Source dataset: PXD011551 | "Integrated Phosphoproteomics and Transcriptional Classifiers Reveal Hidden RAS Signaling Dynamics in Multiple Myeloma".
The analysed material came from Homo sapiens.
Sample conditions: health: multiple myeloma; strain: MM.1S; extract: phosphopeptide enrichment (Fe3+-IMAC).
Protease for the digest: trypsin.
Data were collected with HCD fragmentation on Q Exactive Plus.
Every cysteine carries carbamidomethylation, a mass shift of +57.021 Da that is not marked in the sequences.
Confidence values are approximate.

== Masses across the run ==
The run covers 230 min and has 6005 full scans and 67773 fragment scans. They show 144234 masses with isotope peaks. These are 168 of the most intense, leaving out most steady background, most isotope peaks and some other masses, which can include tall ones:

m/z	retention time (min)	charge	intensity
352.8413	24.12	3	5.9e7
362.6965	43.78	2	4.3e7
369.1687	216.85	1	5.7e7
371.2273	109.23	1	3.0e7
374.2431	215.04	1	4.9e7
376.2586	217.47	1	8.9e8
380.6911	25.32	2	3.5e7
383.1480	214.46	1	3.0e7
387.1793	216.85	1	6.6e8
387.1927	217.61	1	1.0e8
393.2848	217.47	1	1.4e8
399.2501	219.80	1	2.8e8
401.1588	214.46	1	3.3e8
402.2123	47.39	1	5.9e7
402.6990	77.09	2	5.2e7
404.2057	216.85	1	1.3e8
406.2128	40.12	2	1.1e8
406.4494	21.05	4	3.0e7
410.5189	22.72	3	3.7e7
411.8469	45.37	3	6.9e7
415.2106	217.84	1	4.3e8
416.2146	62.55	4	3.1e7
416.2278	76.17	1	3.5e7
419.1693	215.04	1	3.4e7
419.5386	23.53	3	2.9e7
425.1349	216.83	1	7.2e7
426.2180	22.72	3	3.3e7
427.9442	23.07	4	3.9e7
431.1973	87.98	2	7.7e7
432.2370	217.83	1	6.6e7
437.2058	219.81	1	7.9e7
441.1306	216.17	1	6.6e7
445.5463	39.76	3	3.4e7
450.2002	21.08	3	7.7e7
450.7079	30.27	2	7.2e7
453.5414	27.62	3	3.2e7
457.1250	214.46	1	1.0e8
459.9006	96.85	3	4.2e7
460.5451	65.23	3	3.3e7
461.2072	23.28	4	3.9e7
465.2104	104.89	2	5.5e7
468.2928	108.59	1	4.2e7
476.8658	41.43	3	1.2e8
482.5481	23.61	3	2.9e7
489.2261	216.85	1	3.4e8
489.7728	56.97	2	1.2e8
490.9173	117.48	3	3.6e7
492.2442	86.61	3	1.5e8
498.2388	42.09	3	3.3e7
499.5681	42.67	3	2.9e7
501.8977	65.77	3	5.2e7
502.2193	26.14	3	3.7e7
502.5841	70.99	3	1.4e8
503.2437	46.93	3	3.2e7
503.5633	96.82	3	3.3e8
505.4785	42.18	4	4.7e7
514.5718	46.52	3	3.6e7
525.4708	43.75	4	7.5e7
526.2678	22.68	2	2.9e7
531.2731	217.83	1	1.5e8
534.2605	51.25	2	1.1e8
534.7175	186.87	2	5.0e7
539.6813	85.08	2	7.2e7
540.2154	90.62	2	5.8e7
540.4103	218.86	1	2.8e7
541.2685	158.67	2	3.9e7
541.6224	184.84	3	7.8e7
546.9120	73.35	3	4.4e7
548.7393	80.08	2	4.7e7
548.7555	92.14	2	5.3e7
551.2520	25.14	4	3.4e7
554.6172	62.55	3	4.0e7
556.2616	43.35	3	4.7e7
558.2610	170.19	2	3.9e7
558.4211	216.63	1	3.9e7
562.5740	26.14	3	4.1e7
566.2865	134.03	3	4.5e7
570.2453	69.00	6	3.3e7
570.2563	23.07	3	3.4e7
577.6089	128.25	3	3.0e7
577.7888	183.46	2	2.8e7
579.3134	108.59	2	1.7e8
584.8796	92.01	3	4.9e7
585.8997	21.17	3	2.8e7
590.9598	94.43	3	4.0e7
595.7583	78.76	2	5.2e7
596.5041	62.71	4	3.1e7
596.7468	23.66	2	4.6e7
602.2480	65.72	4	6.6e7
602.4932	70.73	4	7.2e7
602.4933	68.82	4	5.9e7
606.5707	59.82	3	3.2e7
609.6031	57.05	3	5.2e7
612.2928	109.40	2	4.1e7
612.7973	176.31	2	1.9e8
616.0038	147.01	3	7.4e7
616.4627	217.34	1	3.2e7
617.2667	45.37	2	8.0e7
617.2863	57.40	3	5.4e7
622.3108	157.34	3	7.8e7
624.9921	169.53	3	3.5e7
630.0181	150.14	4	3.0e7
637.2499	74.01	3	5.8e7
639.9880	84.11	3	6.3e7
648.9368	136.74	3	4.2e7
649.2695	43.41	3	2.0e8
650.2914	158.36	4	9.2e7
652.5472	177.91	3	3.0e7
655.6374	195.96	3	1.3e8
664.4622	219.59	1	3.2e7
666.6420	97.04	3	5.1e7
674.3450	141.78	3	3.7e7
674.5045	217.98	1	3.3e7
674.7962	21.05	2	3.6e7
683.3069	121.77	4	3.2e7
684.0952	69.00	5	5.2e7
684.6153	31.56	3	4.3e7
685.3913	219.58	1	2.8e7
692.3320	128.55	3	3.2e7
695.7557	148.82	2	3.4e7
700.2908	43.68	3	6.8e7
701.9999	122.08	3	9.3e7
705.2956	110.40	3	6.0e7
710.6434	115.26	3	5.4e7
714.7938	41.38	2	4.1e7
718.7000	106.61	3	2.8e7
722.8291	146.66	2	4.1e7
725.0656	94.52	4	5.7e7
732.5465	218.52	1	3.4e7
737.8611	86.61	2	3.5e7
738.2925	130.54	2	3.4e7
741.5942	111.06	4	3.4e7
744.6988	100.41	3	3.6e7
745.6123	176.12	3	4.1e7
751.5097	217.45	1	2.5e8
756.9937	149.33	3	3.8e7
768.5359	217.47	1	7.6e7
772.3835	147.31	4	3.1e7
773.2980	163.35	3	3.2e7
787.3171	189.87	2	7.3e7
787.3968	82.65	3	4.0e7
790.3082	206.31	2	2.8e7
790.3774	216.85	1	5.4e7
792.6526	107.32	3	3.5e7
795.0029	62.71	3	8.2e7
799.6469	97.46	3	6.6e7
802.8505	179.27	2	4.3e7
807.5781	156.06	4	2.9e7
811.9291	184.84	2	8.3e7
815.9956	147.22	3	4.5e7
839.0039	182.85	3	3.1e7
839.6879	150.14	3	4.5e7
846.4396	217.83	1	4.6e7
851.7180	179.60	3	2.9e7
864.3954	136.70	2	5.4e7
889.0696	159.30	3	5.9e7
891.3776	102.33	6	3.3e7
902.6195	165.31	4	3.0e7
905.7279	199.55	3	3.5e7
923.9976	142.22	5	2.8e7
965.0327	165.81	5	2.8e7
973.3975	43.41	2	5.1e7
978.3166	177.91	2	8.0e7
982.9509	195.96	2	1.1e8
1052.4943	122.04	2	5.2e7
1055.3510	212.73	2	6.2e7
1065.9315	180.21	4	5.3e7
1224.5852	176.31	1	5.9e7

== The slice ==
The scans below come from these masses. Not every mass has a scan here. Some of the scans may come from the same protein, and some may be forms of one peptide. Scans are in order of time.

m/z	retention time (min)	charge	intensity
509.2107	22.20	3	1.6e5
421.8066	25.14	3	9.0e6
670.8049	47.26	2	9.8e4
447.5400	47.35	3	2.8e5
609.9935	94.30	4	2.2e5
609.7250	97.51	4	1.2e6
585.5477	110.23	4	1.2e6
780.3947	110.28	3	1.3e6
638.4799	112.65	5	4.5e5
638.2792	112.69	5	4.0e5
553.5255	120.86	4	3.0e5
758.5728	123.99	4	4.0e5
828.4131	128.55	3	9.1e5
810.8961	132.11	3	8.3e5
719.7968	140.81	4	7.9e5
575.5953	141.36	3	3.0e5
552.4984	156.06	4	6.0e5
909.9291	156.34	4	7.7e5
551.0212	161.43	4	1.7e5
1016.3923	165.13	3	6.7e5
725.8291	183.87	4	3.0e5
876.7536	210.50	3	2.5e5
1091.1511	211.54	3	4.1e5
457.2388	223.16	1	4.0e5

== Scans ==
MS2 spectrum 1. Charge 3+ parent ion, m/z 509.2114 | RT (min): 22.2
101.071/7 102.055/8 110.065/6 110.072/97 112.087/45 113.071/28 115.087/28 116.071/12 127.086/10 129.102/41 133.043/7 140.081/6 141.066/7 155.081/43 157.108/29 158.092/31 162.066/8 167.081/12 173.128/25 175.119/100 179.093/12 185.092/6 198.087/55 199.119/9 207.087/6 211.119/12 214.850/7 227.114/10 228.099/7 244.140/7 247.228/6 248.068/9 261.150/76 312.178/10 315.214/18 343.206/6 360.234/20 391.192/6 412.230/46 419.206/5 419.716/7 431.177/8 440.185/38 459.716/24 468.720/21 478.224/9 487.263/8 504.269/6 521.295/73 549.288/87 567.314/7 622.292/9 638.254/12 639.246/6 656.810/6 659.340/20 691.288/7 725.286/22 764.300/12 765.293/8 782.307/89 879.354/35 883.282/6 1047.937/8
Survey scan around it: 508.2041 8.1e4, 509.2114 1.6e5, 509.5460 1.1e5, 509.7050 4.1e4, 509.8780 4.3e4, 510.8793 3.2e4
Call: RSVS[Phospho]HPGSCSSER
Probability: 98%
From: Pleckstrin homology domain-containing family A member 3 (PLEKHA3, Q9HB20)
Assignments:
m/z 102.06: immonium E
m/z 110.07: immonium H
m/z 112.09: immonium R-NH3
m/z 127.09: int(PG-CO)
m/z 133.04: immonium C(cam)
m/z 155.08: int(PG)
m/z 157.11: y1-H2O
m/z 158.09: y1-NH3
m/z 175.12: y1
m/z 227.11: b2-NH3
m/z 244.14: b2
m/z 248.07: int(SC)
m/z 315.21: a3
m/z 343.21: b3
m/z 391.19: y3
m/z 412.23: b4-H3PO4
m/z 431.18: y8-H2O²⁺
m/z 440.19: y8²⁺
m/z 478.22: y4
m/z 549.29: b5-H3PO4
m/z 638.25: y5
m/z 725.29: y6
m/z 764.30: y7-H2O
m/z 782.31: y7
m/z 879.35: y8

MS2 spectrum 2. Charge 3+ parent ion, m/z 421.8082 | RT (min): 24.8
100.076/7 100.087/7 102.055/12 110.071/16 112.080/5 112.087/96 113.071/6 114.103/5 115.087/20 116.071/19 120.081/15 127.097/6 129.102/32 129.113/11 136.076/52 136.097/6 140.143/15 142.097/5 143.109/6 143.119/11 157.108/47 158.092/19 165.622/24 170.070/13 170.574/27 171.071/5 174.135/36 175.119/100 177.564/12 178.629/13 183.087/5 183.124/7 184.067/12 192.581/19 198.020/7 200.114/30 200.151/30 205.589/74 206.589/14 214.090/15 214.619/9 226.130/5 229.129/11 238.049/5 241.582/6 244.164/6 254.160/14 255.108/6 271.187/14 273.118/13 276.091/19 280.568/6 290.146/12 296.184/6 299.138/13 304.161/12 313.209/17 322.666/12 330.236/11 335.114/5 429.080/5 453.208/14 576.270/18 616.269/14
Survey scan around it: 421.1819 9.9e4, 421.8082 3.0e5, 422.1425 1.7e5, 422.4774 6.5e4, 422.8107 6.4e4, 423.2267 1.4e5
Call: unknown

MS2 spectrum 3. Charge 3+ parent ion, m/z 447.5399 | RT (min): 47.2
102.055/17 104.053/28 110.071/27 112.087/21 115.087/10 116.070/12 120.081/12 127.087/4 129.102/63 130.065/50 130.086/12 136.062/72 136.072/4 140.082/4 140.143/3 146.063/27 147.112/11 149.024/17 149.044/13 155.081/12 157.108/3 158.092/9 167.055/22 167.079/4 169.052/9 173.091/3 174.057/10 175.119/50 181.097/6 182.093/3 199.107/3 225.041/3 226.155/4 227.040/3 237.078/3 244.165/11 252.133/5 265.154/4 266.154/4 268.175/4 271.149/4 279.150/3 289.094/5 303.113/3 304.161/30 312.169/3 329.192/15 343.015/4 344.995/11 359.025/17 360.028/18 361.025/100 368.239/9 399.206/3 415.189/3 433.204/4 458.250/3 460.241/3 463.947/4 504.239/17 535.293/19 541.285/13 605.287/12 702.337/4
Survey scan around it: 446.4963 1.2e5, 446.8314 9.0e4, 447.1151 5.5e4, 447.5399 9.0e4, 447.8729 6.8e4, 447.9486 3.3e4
Call: [Acetyl]-MKRT[Phospho]PTAEER
Probability: 99%
From: Alpha-ketoglutarate-dependent dioxygenase FTO (FTO, Q9C0B1)
Assignments:
m/z 102.06: immonium E
m/z 104.05: immonium M
m/z 112.09: immonium R-NH3
m/z 146.06: a1
m/z 157.11: y1-H2O
m/z 158.09: y1-NH3
m/z 174.06: b1
m/z 175.12: y1
m/z 271.15: b4-H3PO4²⁺
m/z 304.16: y2
m/z 415.19: y3-H2O
m/z 433.20: y3
m/z 458.25: b3
m/z 504.24: y4
m/z 535.29: y9-H3PO4²⁺
m/z 541.29: b4-H3PO4
m/z 605.29: y5
m/z 702.34: y6

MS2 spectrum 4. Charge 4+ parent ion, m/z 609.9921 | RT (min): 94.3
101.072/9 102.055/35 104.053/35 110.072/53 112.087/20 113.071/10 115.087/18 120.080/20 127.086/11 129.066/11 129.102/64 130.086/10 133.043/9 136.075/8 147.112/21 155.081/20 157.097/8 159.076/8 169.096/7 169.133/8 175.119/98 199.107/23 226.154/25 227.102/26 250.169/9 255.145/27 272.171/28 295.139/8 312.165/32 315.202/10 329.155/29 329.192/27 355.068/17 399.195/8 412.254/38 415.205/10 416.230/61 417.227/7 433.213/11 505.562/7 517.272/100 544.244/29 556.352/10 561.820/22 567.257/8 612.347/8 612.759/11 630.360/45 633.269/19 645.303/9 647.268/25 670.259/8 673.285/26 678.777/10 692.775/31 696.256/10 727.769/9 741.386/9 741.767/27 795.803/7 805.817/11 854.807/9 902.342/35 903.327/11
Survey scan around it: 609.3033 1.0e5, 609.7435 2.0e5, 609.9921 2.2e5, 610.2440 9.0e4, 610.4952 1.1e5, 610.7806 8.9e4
Call: RGDSQECS[Phospho]PRS[Phospho]CPELTSGPR isolated at M+1
Probability: 99%
From: Chromatin assembly factor 1 subunit A (CHAF1A, Q13111)
Assignments:
m/z 101.07: immonium Q
m/z 102.06: immonium E
m/z 112.09: immonium R-NH3
m/z 127.09: int(GP-CO)
m/z 133.04: immonium C(cam)
m/z 155.08: int(GP)
m/z 175.12: y1
m/z 199.11: int(PE-CO)
m/z 227.10: int(PE)
m/z 255.15: y2-NH3
m/z 272.17: y2
m/z 312.17: y3-NH3
m/z 329.16: b3
m/z 329.19: y3
m/z 399.20: y4-NH3
m/z 416.23: y4
m/z 517.27: y5
m/z 544.24: b5
m/z 612.35: y6-H2O
m/z 630.36: y6
m/z 673.29: b6
m/z 741.39: y7-H2O
m/z 741.77: b12-H3PO4²⁺
m/z 854.81: b14-H3PO4²⁺
m/z 902.34: b8-H3PO4

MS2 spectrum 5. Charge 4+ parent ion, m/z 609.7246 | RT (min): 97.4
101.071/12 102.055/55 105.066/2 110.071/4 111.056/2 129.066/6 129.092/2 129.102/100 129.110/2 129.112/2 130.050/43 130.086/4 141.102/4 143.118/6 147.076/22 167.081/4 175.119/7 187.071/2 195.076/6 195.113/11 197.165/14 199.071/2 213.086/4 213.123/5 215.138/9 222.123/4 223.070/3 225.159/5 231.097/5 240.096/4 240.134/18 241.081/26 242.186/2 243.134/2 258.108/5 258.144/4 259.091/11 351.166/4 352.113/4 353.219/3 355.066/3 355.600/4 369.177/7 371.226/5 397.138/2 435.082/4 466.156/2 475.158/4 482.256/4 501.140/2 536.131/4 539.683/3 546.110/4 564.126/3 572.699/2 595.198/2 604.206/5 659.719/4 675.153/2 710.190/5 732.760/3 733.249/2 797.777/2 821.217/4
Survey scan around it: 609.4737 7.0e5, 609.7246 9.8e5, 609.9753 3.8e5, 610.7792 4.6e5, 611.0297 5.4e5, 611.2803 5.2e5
Call: none found

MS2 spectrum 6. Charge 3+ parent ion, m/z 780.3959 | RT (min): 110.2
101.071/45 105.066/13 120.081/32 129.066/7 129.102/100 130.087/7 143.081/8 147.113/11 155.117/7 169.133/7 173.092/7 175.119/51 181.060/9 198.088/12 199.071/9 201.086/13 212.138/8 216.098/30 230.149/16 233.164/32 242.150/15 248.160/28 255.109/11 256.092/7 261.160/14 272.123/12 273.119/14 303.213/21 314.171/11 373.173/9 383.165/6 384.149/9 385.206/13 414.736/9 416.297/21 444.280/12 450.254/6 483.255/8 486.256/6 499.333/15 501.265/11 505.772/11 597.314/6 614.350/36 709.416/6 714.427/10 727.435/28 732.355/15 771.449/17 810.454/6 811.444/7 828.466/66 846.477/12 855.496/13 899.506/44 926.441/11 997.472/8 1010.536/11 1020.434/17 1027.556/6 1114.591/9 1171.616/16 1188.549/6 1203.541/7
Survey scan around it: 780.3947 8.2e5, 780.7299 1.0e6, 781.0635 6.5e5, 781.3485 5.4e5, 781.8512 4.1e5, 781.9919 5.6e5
Call: KTAAELLQSQGSQAGGSQT[Phospho]LKR
Probability: 90%
Other candidates: KTAAELLQSQGSQAGGS[Phospho]QTLKR - 5%
Positional isomers that this scan does not fully resolve.
From: Septin-6 (SEPTIN6, Q14141)
Assignments for the first candidate:
m/z 101.07: immonium Q
m/z 129.07: int(AG)
m/z 143.08: int(AA)
m/z 173.09: int(TA)
m/z 175.12: y1
m/z 198.09: int(QS-H2O)
m/z 201.09: int(AE)
m/z 212.14: b2-H2O
m/z 216.10: int(QS)
m/z 230.15: b2
m/z 242.15: int(LQ)
m/z 255.11: int(SQG-H2O)
m/z 272.12: int(AAE)
m/z 273.12: int(SQG)
m/z 303.21: y2
m/z 314.17: int(AEL)
m/z 373.17: int(TAAE)
m/z 385.21: int(AAEL)
m/z 414.74: y8-H3PO4²⁺
m/z 416.30: y3
m/z 450.25: y9-H3PO4²⁺
m/z 483.26: b5-H2O
m/z 499.33: y4-H3PO4
m/z 501.27: b5
m/z 597.31: y4
m/z 614.35: b6
m/z 709.42: b7-H2O
m/z 714.43: y6-H3PO4
m/z 727.44: b7
m/z 771.45: y7-H3PO4
m/z 828.47: y8-H3PO4
m/z 855.50: b8
m/z 899.51: y9-H3PO4
m/z 926.44: y8
m/z 997.47: y9
m/z 1027.56: y10-H3PO4
m/z 1114.59: y11-H3PO4
m/z 1171.62: y12-H3PO4

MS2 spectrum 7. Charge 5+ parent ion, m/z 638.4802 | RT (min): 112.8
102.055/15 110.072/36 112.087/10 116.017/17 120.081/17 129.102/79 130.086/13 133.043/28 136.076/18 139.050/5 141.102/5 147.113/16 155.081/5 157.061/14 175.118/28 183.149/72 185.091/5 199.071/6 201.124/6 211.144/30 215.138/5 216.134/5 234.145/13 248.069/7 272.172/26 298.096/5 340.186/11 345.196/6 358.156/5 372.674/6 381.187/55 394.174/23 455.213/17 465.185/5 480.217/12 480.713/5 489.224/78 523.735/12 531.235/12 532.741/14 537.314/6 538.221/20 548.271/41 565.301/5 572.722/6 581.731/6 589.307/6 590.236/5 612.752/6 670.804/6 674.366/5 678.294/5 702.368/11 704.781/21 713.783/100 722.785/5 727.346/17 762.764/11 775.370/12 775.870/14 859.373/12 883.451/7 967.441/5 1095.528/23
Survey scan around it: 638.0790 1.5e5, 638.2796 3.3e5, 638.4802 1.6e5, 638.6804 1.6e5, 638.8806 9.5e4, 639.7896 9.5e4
Call: RRTYS[Phospho]DTDSCSDIPLEDPDRPVHCSK isolated at M+2
Probability: 60%
Other candidates: RRT[Phospho]YSDTDSCSDIPLEDPDRPVHCSK isolated at M+2 - 35%
Positional isomers that this scan does not fully resolve.
From: Pleckstrin homology domain-containing family A member 3 (PLEKHA3, Q9HB20)
Assignments for the first candidate:
m/z 102.06: immonium E
m/z 110.07: immonium H
m/z 112.09: immonium R-NH3
m/z 129.10: y1-H2O
m/z 130.09: y1-NH3
m/z 133.04: immonium C(cam)
m/z 136.08: immonium Y
m/z 147.11: y1
m/z 183.15: int(IP-CO)
m/z 211.14: int(IP)
m/z 216.13: y2-H2O
m/z 234.15: y2
m/z 248.07: int(SC)
m/z 298.10: int(HC)
m/z 340.19: int(PLE)
m/z 381.19: b6-H3PO4²⁺
m/z 394.17: y3
m/z 455.21: int(PLED)
m/z 489.22: b8-H3PO4²⁺
m/z 531.24: y4
m/z 532.74: b9-H3PO4²⁺
m/z 538.22: b8²⁺
m/z 548.27: y9²⁺
m/z 572.72: b9-H2O²⁺
m/z 581.73: b9²⁺
m/z 612.75: b10-H3PO4²⁺
m/z 702.37: int(PDRPVH)
m/z 713.78: b12-H3PO4²⁺
m/z 727.35: y6
m/z 762.76: b12²⁺
m/z 775.37: y13²⁺
m/z 775.87: y13²⁺ iso1
m/z 883.45: y7
m/z 1095.53: y9

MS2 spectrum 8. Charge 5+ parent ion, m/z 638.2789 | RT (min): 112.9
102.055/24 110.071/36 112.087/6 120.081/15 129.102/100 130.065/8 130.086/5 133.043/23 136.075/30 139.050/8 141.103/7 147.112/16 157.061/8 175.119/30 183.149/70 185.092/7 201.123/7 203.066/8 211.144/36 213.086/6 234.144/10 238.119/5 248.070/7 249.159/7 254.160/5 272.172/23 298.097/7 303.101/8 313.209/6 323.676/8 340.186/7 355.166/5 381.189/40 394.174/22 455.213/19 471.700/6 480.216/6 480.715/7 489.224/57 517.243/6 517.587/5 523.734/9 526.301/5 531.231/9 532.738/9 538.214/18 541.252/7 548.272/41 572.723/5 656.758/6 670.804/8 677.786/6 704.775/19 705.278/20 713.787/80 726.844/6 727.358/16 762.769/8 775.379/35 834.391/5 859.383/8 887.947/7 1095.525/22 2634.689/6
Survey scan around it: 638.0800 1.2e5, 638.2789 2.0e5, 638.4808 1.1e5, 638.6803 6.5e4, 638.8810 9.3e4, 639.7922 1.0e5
Call: RRTYS[Phospho]DTDSCSDIPLEDPDRPVHCSK isolated at M+1
Probability: 65%
Other candidates: RRT[Phospho]YSDTDSCSDIPLEDPDRPVHCSK isolated at M+1 - 35%
Positional isomers that this scan does not fully resolve.
From: Pleckstrin homology domain-containing family A member 3 (PLEKHA3, Q9HB20)
Assignments for the first candidate:
m/z 102.06: immonium E
m/z 110.07: immonium H
m/z 112.09: immonium R-NH3
m/z 129.10: y1-H2O
m/z 130.09: y1-NH3
m/z 133.04: immonium C(cam)
m/z 136.08: immonium Y
m/z 147.11: y1
m/z 183.15: int(IP-CO)
m/z 185.09: int(DP-CO)
m/z 203.07: int(DS)
m/z 211.14: int(IP)
m/z 213.09: int(DP)
m/z 234.14: y2
m/z 248.07: int(SC)
m/z 254.16: int(RP)
m/z 298.10: int(HC)
m/z 313.21: b2
m/z 323.68: b5-H3PO4²⁺
m/z 340.19: int(PLE)
m/z 381.19: b6-H3PO4²⁺
m/z 394.17: y3
m/z 455.21: int(PLED)
m/z 471.70: b7-H2O²⁺
m/z 489.22: b8-H3PO4²⁺
m/z 517.24: y13³⁺
m/z 531.23: y4
m/z 532.74: b9-H3PO4²⁺
m/z 538.21: b8²⁺
m/z 548.27: y9²⁺
m/z 572.72: b9-H2O²⁺
m/z 713.79: b12-H3PO4²⁺
m/z 726.84: y12²⁺
m/z 727.36: y6
m/z 762.77: b12²⁺
m/z 775.38: y13²⁺
m/z 1095.53: y9

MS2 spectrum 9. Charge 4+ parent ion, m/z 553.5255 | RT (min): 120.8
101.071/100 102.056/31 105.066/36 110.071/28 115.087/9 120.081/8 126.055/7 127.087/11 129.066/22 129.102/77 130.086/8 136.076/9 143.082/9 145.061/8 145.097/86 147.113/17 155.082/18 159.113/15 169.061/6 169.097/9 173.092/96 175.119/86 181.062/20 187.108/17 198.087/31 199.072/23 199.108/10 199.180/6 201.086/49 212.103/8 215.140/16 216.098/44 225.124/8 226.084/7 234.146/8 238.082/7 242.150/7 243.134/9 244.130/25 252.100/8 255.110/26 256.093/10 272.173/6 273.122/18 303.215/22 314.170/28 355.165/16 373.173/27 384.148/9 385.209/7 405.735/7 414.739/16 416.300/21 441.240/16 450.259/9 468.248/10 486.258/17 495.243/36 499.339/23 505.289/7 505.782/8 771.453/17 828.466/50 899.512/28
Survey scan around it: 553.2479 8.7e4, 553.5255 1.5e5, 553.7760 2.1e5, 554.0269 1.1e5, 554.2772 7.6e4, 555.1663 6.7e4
Against scan 6, this peptide measures about 128.09 Da lighter. The peaks in common include scan 6's y1, y2 and y3. Shifted by that mass: that scan's b5 to 373.17 (b4 here), b6 to 486.26 (b5 here).
Call: TAAELLQSQGSQAGGSQT[Phospho]LKR
Probability: 80%
Other candidates: TAAELLQSQGSQAGGS[Phospho]QTLKR - 15%
Positional isomers that this scan does not fully resolve.
From: Septin-6 (SEPTIN6, Q14141)
Assignments for the first candidate:
m/z 101.07: immonium Q
m/z 102.06: immonium E
m/z 145.10: a2
m/z 155.08: b2-H2O
m/z 173.09: b2
m/z 175.12: y1
m/z 244.13: b3
m/z 255.11: int(SQG-H2O)
m/z 273.12: int(SQG)
m/z 303.22: y2
m/z 314.17: int(AEL)
m/z 355.17: b4-H2O
m/z 373.17: b4
m/z 385.21: int(AAEL)
m/z 414.74: y8-H3PO4²⁺
m/z 416.30: y3
m/z 450.26: y9-H3PO4²⁺
m/z 468.25: b5-H2O
m/z 486.26: b5
m/z 499.34: y4-H3PO4
m/z 771.45: y7-H3PO4
m/z 828.47: y8-H3PO4
m/z 899.51: y9-H3PO4

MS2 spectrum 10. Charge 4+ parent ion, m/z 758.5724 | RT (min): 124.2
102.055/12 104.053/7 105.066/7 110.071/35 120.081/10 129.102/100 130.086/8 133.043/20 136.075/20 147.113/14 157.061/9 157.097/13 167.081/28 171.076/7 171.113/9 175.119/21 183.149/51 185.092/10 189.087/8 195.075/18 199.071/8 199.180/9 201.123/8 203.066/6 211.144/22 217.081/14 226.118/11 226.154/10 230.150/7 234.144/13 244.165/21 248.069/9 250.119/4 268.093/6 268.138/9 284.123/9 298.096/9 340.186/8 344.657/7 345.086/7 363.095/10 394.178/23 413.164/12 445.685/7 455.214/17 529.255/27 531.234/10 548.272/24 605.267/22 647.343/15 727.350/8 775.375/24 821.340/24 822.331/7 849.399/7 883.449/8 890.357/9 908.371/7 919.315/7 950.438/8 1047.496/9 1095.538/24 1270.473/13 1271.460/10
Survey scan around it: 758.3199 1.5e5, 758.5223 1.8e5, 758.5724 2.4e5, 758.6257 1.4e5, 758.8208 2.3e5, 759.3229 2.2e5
Call: RTYS[Phospho]DTDSCSDIPLEDPDRPVHCSK isolated at M+1
Probability: 60%
Other candidates: RT[Phospho]YSDTDSCSDIPLEDPDRPVHCSK isolated at M+1 - 35%
Positional isomers that this scan does not fully resolve.
From: Pleckstrin homology domain-containing family A member 3 (PLEKHA3, Q9HB20)
Assignments for the first candidate:
m/z 102.06: immonium E
m/z 110.07: immonium H
m/z 129.10: y1-H2O
m/z 130.09: y1-NH3
m/z 133.04: immonium C(cam)
m/z 136.08: immonium Y
m/z 147.11: y1
m/z 234.14: y2
m/z 340.19: int(PLE)
m/z 345.09: int(DSC-H2O)
m/z 363.10: int(DSC)
m/z 394.18: y3
m/z 455.21: int(PLED)
m/z 531.23: y4
m/z 548.27: y9²⁺
m/z 605.27: b5-H3PO4
m/z 727.35: y6
m/z 775.38: y13²⁺
m/z 821.34: b7-H3PO4
m/z 883.45: y7
m/z 908.37: b8-H3PO4
m/z 919.32: b7
m/z 1095.54: y9
m/z 1270.47: b11-H3PO4

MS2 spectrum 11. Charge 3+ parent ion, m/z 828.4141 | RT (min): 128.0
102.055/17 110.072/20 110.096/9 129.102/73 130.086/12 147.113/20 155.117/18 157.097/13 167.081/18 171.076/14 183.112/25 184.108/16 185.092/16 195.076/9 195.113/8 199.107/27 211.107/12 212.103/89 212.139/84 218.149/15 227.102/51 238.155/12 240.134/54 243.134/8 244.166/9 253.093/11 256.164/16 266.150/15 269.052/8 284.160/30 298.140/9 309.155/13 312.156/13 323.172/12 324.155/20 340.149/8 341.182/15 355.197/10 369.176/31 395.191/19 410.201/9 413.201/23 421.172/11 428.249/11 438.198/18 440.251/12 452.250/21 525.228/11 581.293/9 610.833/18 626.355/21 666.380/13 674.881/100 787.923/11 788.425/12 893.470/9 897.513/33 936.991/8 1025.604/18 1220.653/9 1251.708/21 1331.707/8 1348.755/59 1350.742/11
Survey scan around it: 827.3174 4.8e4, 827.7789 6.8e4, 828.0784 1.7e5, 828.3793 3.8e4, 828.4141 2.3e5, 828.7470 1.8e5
Call: TS[Phospho]LEVSPNPEPPEKPVRTPEAK isolated at M+1
Probability: 90%
From: Bridging integrator 2 (BIN2, Q9UBW5)
Assignments:
m/z 102.06: immonium E
m/z 129.10: y1-H2O
m/z 130.09: y1-NH3
m/z 147.11: y1
m/z 171.08: b2-H3PO4
m/z 218.15: y2
m/z 269.05: b2
m/z 284.16: b3-H3PO4
m/z 298.14: int(PEA)
m/z 309.16: int(PNP)
m/z 324.16: int(PEP)
m/z 355.20: int(PEK)
m/z 413.20: b4-H3PO4
m/z 438.20: int(PNPE)
m/z 440.25: y8-H2O²⁺
m/z 452.25: int(PPEK)
m/z 626.36: y11²⁺
m/z 674.88: y12²⁺
m/z 787.92: y14²⁺
m/z 788.43: y14²⁺ iso1
m/z 893.47: y16²⁺
m/z 897.51: y8
m/z 936.99: y17²⁺
m/z 1025.60: y9
m/z 1251.71: y11
m/z 1348.76: y12

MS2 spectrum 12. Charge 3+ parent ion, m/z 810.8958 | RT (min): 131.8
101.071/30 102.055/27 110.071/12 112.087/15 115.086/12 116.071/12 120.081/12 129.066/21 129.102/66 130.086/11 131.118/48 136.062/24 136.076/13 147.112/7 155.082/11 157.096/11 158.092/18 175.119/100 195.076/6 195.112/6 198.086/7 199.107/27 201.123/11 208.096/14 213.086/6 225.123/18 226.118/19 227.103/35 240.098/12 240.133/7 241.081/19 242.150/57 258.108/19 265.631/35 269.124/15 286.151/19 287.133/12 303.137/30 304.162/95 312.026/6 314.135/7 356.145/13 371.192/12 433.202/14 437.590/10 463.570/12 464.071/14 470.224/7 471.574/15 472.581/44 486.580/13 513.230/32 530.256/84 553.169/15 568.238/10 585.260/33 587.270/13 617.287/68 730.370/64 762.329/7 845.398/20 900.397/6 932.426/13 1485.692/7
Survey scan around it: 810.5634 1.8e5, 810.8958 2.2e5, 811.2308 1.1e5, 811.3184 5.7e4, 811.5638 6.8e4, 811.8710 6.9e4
Call: none found

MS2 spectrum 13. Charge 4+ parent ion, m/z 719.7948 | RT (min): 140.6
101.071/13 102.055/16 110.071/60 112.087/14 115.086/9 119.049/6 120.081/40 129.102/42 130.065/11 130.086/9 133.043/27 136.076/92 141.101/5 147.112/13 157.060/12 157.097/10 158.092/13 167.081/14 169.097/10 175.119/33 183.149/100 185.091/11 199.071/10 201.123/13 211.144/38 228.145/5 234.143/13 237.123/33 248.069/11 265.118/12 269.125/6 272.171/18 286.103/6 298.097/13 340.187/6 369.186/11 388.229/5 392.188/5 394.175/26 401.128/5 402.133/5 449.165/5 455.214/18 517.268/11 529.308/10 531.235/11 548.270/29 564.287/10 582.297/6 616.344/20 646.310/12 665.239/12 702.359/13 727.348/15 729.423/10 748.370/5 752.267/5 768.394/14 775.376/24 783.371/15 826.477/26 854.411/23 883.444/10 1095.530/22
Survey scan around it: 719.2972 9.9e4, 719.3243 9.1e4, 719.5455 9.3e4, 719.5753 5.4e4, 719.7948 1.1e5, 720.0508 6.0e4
Call: TYS[Phospho]DTDSCSDIPLEDPDRPVHCSK isolated at M+2
Probability: 40%
Other candidates: TYSDTDSCS[Phospho]DIPLEDPDRPVHCSK isolated at M+2 - 20%; TYSDTDS[Phospho]CSDIPLEDPDRPVHCSK isolated at M+2 - 20%; TYSDT[Phospho]DSCSDIPLEDPDRPVHCSK isolated at M+2 - 15%
Positional isomers that this scan does not fully resolve.
From: Pleckstrin homology domain-containing family A member 3 (PLEKHA3, Q9HB20)
Assignments for the first candidate:
m/z 102.06: immonium E
m/z 110.07: immonium H
m/z 112.09: immonium R-NH3
m/z 129.10: y1-H2O
m/z 130.09: y1-NH3
m/z 133.04: immonium C(cam)
m/z 136.08: immonium Y
m/z 147.11: y1
m/z 234.14: y2
m/z 237.12: a2
m/z 265.12: b2
m/z 340.19: int(PLE)
m/z 369.19: int(PDR)
m/z 394.18: y3
m/z 449.17: b4-H3PO4
m/z 455.21: int(PLED)
m/z 531.24: y4
m/z 548.27: y9²⁺
m/z 665.24: b6-H3PO4
m/z 727.35: y6
m/z 752.27: b7-H3PO4
m/z 775.38: y13²⁺
m/z 883.44: y7
m/z 1095.53: y9

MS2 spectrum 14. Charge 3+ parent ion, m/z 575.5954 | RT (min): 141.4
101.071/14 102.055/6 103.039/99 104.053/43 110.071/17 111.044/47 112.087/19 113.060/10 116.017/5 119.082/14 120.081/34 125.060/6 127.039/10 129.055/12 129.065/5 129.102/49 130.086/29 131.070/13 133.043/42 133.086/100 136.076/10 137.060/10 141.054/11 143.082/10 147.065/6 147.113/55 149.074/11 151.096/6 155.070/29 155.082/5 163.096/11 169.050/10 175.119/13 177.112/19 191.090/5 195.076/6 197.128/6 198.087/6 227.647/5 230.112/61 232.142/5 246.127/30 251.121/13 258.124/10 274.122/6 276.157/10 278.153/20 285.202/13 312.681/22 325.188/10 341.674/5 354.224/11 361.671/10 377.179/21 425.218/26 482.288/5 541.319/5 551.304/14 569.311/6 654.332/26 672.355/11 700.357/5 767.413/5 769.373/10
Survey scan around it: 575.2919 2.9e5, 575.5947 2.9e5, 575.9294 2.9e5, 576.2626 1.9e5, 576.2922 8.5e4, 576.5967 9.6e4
Call: RKS[Phospho]AGSMCITQFMK
Probability: 55%
Other candidates: RKSAGS[Phospho]MCITQFMK - 45%
Positional isomers that this scan does not fully resolve.
From: Chromatin assembly factor 1 subunit A (CHAF1A, Q13111)
Assignments for the first candidate:
m/z 101.07: immonium Q
m/z 104.05: immonium M
m/z 112.09: immonium R-NH3
m/z 120.08: immonium F
m/z 129.10: y1-H2O
m/z 130.09: y1-NH3
m/z 133.04: immonium C(cam)
m/z 147.11: y1
m/z 278.15: y2
m/z 285.20: b2
m/z 354.22: b3-H3PO4
m/z 377.18: int(TQF)
m/z 425.22: y3
m/z 482.29: b5-H3PO4
m/z 569.31: b6-H3PO4
m/z 654.33: y5
m/z 700.36: b7-H3PO4
m/z 767.41: y6

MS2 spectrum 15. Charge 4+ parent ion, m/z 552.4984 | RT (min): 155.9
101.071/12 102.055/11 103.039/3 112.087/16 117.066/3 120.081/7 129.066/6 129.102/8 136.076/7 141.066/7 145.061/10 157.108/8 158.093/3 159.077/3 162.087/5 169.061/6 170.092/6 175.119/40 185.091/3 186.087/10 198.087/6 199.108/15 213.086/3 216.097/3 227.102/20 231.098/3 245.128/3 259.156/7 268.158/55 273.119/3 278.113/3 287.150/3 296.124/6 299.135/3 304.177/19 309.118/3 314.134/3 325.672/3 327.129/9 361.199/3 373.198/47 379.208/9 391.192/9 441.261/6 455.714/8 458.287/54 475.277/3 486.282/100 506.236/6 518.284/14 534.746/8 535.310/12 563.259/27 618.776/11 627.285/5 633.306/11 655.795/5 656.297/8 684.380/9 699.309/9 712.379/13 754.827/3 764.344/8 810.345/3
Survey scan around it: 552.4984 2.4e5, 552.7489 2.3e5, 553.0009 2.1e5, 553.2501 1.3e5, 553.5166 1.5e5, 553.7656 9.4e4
Call: RFS[Phospho]IPESGQGGTEMDGFRR
Probability: 99%
From: Receptor-interacting serine/threonine-protein kinase 3 (RIPK3, Q9Y572)
Assignments:
m/z 101.07: immonium Q
m/z 102.06: immonium E
m/z 112.09: immonium R-NH3
m/z 117.07: int(SG-CO)
m/z 120.08: immonium F
m/z 141.07: int(GT-H2O)
m/z 145.06: int(SG)
m/z 157.11: y1-H2O
m/z 158.09: y1-NH3
m/z 159.08: int(GT)
m/z 175.12: y1
m/z 186.09: int(GQ)
m/z 198.09: int(GGT-H2O)
m/z 199.11: int(PE-CO)
m/z 213.09: int(TE-H2O)
m/z 216.10: int(GGT)
m/z 227.10: int(PE)
m/z 231.10: int(TE)
m/z 268.16: y4²⁺
m/z 273.12: int(SGQ)
m/z 287.15: b2-NH3
m/z 296.12: int(PES-H2O)
m/z 304.18: b2
m/z 314.13: int(PES)
m/z 325.67: y5²⁺
m/z 361.20: int(GFR)
m/z 373.20: b3-H3PO4
m/z 391.19: y6²⁺
m/z 455.71: y7²⁺
m/z 486.28: b4-H3PO4
m/z 506.24: y8²⁺
m/z 518.28: y4-NH3
m/z 534.75: y9²⁺
m/z 535.31: y4
m/z 563.26: y10²⁺
m/z 618.78: y11-NH3²⁺
m/z 627.29: y11²⁺
m/z 633.31: y5-NH3
m/z 655.80: y12²⁺
m/z 656.30: y12²⁺ iso1
m/z 699.31: y13²⁺
m/z 712.38: b6-H3PO4
m/z 754.83: y14-H2O²⁺
m/z 764.34: y6-NH3
m/z 810.35: b6

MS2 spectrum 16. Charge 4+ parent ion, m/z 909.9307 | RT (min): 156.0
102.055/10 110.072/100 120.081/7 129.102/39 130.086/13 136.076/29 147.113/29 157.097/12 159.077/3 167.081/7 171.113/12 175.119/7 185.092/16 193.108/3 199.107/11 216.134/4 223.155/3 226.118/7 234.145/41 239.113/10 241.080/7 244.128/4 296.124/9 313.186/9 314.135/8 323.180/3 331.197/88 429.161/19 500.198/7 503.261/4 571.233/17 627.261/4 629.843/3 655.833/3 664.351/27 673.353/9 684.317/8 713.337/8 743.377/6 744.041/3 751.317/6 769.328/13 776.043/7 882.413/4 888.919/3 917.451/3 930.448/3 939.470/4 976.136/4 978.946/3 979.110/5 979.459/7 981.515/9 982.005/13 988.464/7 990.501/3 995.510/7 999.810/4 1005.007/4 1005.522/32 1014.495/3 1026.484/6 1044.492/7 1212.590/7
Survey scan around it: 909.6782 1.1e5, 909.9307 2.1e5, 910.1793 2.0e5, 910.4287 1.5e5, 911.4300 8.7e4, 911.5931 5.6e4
Call: RGLLSNHTGS[Phospho]PRS[Phospho]PSTTYLHTPTPSEDAAIPSK isolated at M+1
Probability: 35%
Other candidates: RGLLSNHTGS[Phospho]PRSPSTTYLHT[Phospho]PTPSEDAAIPSK isolated at M+1 - 10%; RGLLSNHTGS[Phospho]PRSPS[Phospho]TTYLHTPTPSEDAAIPSK isolated at M+1 - 10%; RGLLSNHTGS[Phospho]PRSPSTT[Phospho]YLHTPTPSEDAAIPSK isolated at M+1 - 5%; another sequence or form - 40%
Positional isomers that this scan does not fully resolve.
From: Chromatin assembly factor 1 subunit A (CHAF1A, Q13111), if the peptide is right
Assignments for the first candidate:
m/z 102.06: immonium E
m/z 110.07: immonium H
m/z 129.10: y1-H2O
m/z 130.09: y1-NH3
m/z 136.08: immonium Y
m/z 147.11: y1
m/z 157.10: y3-H2O²⁺
m/z 159.08: int(TG)
m/z 167.08: int(PS-H2O)
m/z 171.11: int(GL)
m/z 185.09: int(PS)
m/z 199.11: int(TP)
m/z 216.13: y2-H2O
m/z 234.15: y2
m/z 239.11: int(HT)
m/z 296.12: int(PSE-H2O)
m/z 313.19: y3-H2O
m/z 314.14: int(PSE)
m/z 331.20: y3
m/z 429.16: int(PSED)
m/z 500.20: int(PSEDA)
m/z 503.26: b10-H3PO4²⁺
m/z 571.23: int(PSEDAA)
m/z 627.26: int(PTPSED)
m/z 629.84: b12-H3PO4²⁺
m/z 713.34: b13-H3PO4²⁺
m/z 917.45: y9
m/z 979.11: b26³⁺
m/z 1005.52: b10-H3PO4
m/z 1014.50: y10
m/z 1044.49: b19-H3PO4²⁺
m/z 1212.59: y12

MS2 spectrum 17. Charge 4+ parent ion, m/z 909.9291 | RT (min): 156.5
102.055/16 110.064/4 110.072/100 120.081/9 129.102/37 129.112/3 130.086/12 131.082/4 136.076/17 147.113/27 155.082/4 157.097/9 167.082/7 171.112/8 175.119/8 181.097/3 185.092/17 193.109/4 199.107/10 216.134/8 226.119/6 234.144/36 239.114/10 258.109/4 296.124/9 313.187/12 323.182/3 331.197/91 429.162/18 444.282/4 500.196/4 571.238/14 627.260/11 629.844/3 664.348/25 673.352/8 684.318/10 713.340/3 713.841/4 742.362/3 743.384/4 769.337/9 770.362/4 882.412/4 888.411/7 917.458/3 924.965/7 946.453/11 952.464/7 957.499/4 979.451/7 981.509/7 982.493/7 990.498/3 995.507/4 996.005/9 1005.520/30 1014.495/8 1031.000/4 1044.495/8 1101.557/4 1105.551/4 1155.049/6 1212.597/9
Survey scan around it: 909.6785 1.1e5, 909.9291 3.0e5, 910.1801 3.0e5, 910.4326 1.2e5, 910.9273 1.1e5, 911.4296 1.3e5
Call: RGLLSNHTGS[Phospho]PRS[Phospho]PSTTYLHTPTPSEDAAIPSK isolated at M+1
Probability: 35%
Other candidates: RGLLS[Phospho]NHTGSPRS[Phospho]PSTTYLHTPTPSEDAAIPSK isolated at M+1 - 10%; RGLLSNHTGS[Phospho]PRSPSTTYLHT[Phospho]PTPSEDAAIPSK isolated at M+1 - 5%; RGLLSNHTGS[Phospho]PRSPS[Phospho]TTYLHTPTPSEDAAIPSK isolated at M+1 - 5%; another sequence or form - 45%
Positional isomers that this scan does not fully resolve.
From: Chromatin assembly factor 1 subunit A (CHAF1A, Q13111), if the peptide is right
Assignments for the first candidate:
m/z 102.06: immonium E
m/z 110.07: immonium H
m/z 129.10: y1-H2O
m/z 129.11: a1
m/z 130.09: y1-NH3
m/z 136.08: immonium Y
m/z 147.11: y1
m/z 157.10: y3-H2O²⁺
m/z 167.08: int(PS-H2O)
m/z 171.11: int(GL)
m/z 181.10: int(TP-H2O)
m/z 185.09: int(PS)
m/z 199.11: int(TP)
m/z 216.13: y2-H2O
m/z 234.14: y2
m/z 239.11: int(HT)
m/z 258.11: int(DAA)
m/z 313.19: y3-H2O
m/z 331.20: y3
m/z 429.16: int(PSED)
m/z 444.28: y4
m/z 500.20: int(PSEDA)
m/z 571.24: int(PSEDAA)
m/z 627.26: int(PTPSED)
m/z 629.84: b12-H3PO4²⁺
m/z 713.34: b13-H3PO4²⁺
m/z 713.84: b13-H3PO4²⁺ iso1
m/z 917.46: y9
m/z 1005.52: b10-H3PO4
m/z 1044.50: b19-H3PO4²⁺
m/z 1212.60: y12

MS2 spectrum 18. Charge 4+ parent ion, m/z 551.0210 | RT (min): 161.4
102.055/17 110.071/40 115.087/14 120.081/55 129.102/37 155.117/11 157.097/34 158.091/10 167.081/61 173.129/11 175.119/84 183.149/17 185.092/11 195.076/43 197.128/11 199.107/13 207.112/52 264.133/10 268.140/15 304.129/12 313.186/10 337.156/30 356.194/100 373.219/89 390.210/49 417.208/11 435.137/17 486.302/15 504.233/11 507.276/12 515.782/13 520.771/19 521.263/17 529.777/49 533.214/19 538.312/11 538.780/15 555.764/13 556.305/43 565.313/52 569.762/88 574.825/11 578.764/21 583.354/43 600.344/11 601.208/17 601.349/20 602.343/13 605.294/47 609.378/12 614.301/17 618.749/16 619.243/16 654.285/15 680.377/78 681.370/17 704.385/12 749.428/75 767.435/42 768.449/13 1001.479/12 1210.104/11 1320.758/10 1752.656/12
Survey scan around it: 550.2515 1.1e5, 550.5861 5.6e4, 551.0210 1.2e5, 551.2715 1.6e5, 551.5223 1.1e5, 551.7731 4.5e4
Call: unknown

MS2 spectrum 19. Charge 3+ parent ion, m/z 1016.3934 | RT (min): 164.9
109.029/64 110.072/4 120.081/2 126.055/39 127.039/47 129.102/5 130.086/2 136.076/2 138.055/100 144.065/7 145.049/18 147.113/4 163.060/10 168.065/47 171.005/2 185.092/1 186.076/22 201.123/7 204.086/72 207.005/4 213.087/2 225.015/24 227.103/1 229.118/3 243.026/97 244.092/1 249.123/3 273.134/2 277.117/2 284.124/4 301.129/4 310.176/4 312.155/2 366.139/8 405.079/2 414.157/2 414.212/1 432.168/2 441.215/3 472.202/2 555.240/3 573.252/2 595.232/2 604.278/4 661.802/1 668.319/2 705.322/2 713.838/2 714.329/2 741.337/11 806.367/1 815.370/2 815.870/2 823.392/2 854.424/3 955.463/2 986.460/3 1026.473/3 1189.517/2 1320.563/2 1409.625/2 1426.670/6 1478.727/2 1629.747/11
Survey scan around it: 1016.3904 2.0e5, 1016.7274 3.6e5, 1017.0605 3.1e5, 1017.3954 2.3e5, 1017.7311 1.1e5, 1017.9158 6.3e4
Call: unidentified

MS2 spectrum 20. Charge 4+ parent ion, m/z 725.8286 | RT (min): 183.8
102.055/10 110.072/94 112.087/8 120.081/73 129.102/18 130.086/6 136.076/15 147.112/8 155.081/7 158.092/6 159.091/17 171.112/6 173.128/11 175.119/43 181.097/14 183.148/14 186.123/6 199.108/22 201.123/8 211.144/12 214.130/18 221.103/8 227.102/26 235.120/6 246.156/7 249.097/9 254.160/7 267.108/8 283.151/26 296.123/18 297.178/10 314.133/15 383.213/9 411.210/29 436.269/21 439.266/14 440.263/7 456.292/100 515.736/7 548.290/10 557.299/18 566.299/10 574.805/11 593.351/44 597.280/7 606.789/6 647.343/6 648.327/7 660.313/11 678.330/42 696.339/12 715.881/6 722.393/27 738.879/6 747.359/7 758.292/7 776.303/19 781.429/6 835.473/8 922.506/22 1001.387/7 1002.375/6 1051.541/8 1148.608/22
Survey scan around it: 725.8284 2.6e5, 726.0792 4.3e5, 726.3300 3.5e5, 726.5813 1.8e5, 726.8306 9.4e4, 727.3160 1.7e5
Call: RGS[Phospho]QPST[Phospho]PRLS[Phospho]PTFPESIEHPLAR
Probability: 45%
Other candidates: RGS[Phospho]QPSTPRLS[Phospho]PT[Phospho]FPESIEHPLAR - 25%; RGS[Phospho]QPS[Phospho]TPRLS[Phospho]PTFPESIEHPLAR - 15%
Positional isomers that this scan does not fully resolve.
From: RNA-binding E3 ubiquitin-protein ligase MEX3C (MEX3C, Q5U5Q3)
Assignments for the first candidate:
m/z 102.06: immonium E
m/z 110.07: immonium H
m/z 112.09: immonium R-NH3
m/z 120.08: immonium F
m/z 158.09: y1-NH3
m/z 171.11: int(PT-CO)
m/z 173.13: int(SI-CO)
m/z 175.12: y1
m/z 181.10: int(PT-H2O)
m/z 183.15: int(PL-CO)
m/z 199.11: int(PT)
m/z 201.12: int(SI)
m/z 211.14: int(PL)
m/z 214.13: b2
m/z 227.10: int(PE)
m/z 235.12: int(HP)
m/z 246.16: y2
m/z 249.10: int(EH-H2O)
m/z 254.16: int(PR)
m/z 267.11: int(EH)
m/z 283.15: b3-H3PO4
m/z 296.12: int(PES-H2O)
m/z 297.18: y5²⁺
m/z 314.13: int(PES)
m/z 411.21: b4-H3PO4
m/z 439.27: y4-NH3
m/z 456.29: y4
m/z 566.30: y10-NH3²⁺
m/z 574.81: y10²⁺
m/z 593.35: y5
m/z 722.39: y6
m/z 738.88: y13-NH3²⁺
m/z 776.30: b7-H3PO4
m/z 835.47: y7
m/z 922.51: y8
m/z 1051.54: y9
m/z 1148.61: y10

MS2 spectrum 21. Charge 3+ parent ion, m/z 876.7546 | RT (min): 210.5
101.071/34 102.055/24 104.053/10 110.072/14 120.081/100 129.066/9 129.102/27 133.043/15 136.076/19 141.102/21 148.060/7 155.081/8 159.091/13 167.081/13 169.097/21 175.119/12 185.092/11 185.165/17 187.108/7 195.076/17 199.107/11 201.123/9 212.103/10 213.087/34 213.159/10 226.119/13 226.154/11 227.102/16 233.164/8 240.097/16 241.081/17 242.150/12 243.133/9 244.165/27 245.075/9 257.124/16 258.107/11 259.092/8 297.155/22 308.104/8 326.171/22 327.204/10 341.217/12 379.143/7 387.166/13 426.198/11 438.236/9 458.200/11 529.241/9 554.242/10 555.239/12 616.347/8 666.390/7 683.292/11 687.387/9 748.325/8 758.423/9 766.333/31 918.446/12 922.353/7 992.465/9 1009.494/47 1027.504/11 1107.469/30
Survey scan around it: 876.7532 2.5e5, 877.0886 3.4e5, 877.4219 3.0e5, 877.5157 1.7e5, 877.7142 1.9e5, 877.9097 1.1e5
Call: VLQQFAACFLETLPAQEEQT[Phospho]PK
Probability: 90%
From: Chromatin assembly factor 1 subunit A (CHAF1A, Q13111)
Assignments:
m/z 101.07: immonium Q
m/z 102.06: immonium E
m/z 120.08: immonium F
m/z 129.10: y1-H2O
m/z 133.04: immonium C(cam)
m/z 185.17: a2
m/z 213.16: b2
m/z 226.15: y2-H2O
m/z 244.17: y2
m/z 297.16: int(PAQ)
m/z 327.20: y3-H3PO4
m/z 341.22: b3
m/z 379.14: int(ACF)
m/z 426.20: int(PAQE)
m/z 554.24: y9²⁺
m/z 555.24: int(PAQEE)
m/z 616.35: b5
m/z 687.39: b6
m/z 758.42: b7
m/z 918.45: b8
m/z 922.35: y7-NH3
m/z 1009.49: y9-H3PO4
m/z 1107.47: y9

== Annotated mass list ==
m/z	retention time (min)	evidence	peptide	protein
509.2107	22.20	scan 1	RSVS[Phospho]HPGSCSSER	PLEKHA3
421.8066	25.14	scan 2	unassigned	-
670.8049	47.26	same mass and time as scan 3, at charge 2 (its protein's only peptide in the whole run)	[Acetyl]-MKRT[Phospho]PTAEER	FTO (rests on one peptide)
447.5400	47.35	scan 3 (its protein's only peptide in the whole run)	[Acetyl]-MKRT[Phospho]PTAEER	FTO (rests on one peptide)
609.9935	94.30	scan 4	RGDSQECS[Phospho]PRS[Phospho]CPELTSGPR isolated at M+1	CHAF1A
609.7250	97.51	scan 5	unassigned	-
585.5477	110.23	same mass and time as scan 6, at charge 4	KTAAELLQSQGSQAGGSQT[Phospho]LKR (site uncertain)	SEPTIN6
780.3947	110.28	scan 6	KTAAELLQSQGSQAGGSQT[Phospho]LKR (site uncertain)	SEPTIN6
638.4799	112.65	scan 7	RRTYS[Phospho]DTDSCSDIPLEDPDRPVHCSK isolated at M+2 (site uncertain)	PLEKHA3
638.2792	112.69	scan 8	RRTYS[Phospho]DTDSCSDIPLEDPDRPVHCSK isolated at M+1 (site uncertain)	PLEKHA3
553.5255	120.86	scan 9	TAAELLQSQGSQAGGSQT[Phospho]LKR (site uncertain)	SEPTIN6
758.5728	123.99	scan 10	RTYS[Phospho]DTDSCSDIPLEDPDRPVHCSK isolated at M+1 (site uncertain)	PLEKHA3
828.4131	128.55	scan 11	TS[Phospho]LEVSPNPEPPEKPVRTPEAK isolated at M+1	BIN2
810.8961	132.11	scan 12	unassigned	-
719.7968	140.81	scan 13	TYS[Phospho]DTDSCSDIPLEDPDRPVHCSK isolated at M+2 (site uncertain)	PLEKHA3
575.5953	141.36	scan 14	RKS[Phospho]AGSMCITQFMK (site uncertain)	CHAF1A
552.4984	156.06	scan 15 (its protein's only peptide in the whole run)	RFS[Phospho]IPESGQGGTEMDGFRR	RIPK3 (rests on one peptide)
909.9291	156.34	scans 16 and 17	RGLLSNHTGS[Phospho]PRS[Phospho]PSTTYLHTPTPSEDAAIPSK isolated at M+1 (only a guess)	CHAF1A, if the peptide is right
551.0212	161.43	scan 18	unassigned	-
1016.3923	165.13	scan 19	unassigned	-
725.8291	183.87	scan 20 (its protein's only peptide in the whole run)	RGS[Phospho]QPST[Phospho]PRLS[Phospho]PTFPESIEHPLAR (site uncertain)	MEX3C (rests on one peptide)
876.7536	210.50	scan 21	VLQQFAACFLETLPAQEEQT[Phospho]PK	CHAF1A
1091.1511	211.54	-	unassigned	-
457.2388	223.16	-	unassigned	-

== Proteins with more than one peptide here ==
- Scans 1, 7, 8, 10 and 13: 4 peptides of Pleckstrin homology domain-containing family A member 3 (PLEKHA3, Q9HB20). These scans cover residues 208-220 and 240-265 of its 300 residues.
- Scans 4, 14 and 21: 3 peptides of Chromatin assembly factor 1 subunit A (CHAF1A, Q13111). These scans cover residues 196-215, 703-724 and 871-884 of its 956 residues. Scans 16 and 17 may belong here too.
- Scans 6 and 9: 2 peptides of Septin-6 (SEPTIN6, Q14141). These scans cover residues 400-421 of its 434 residues.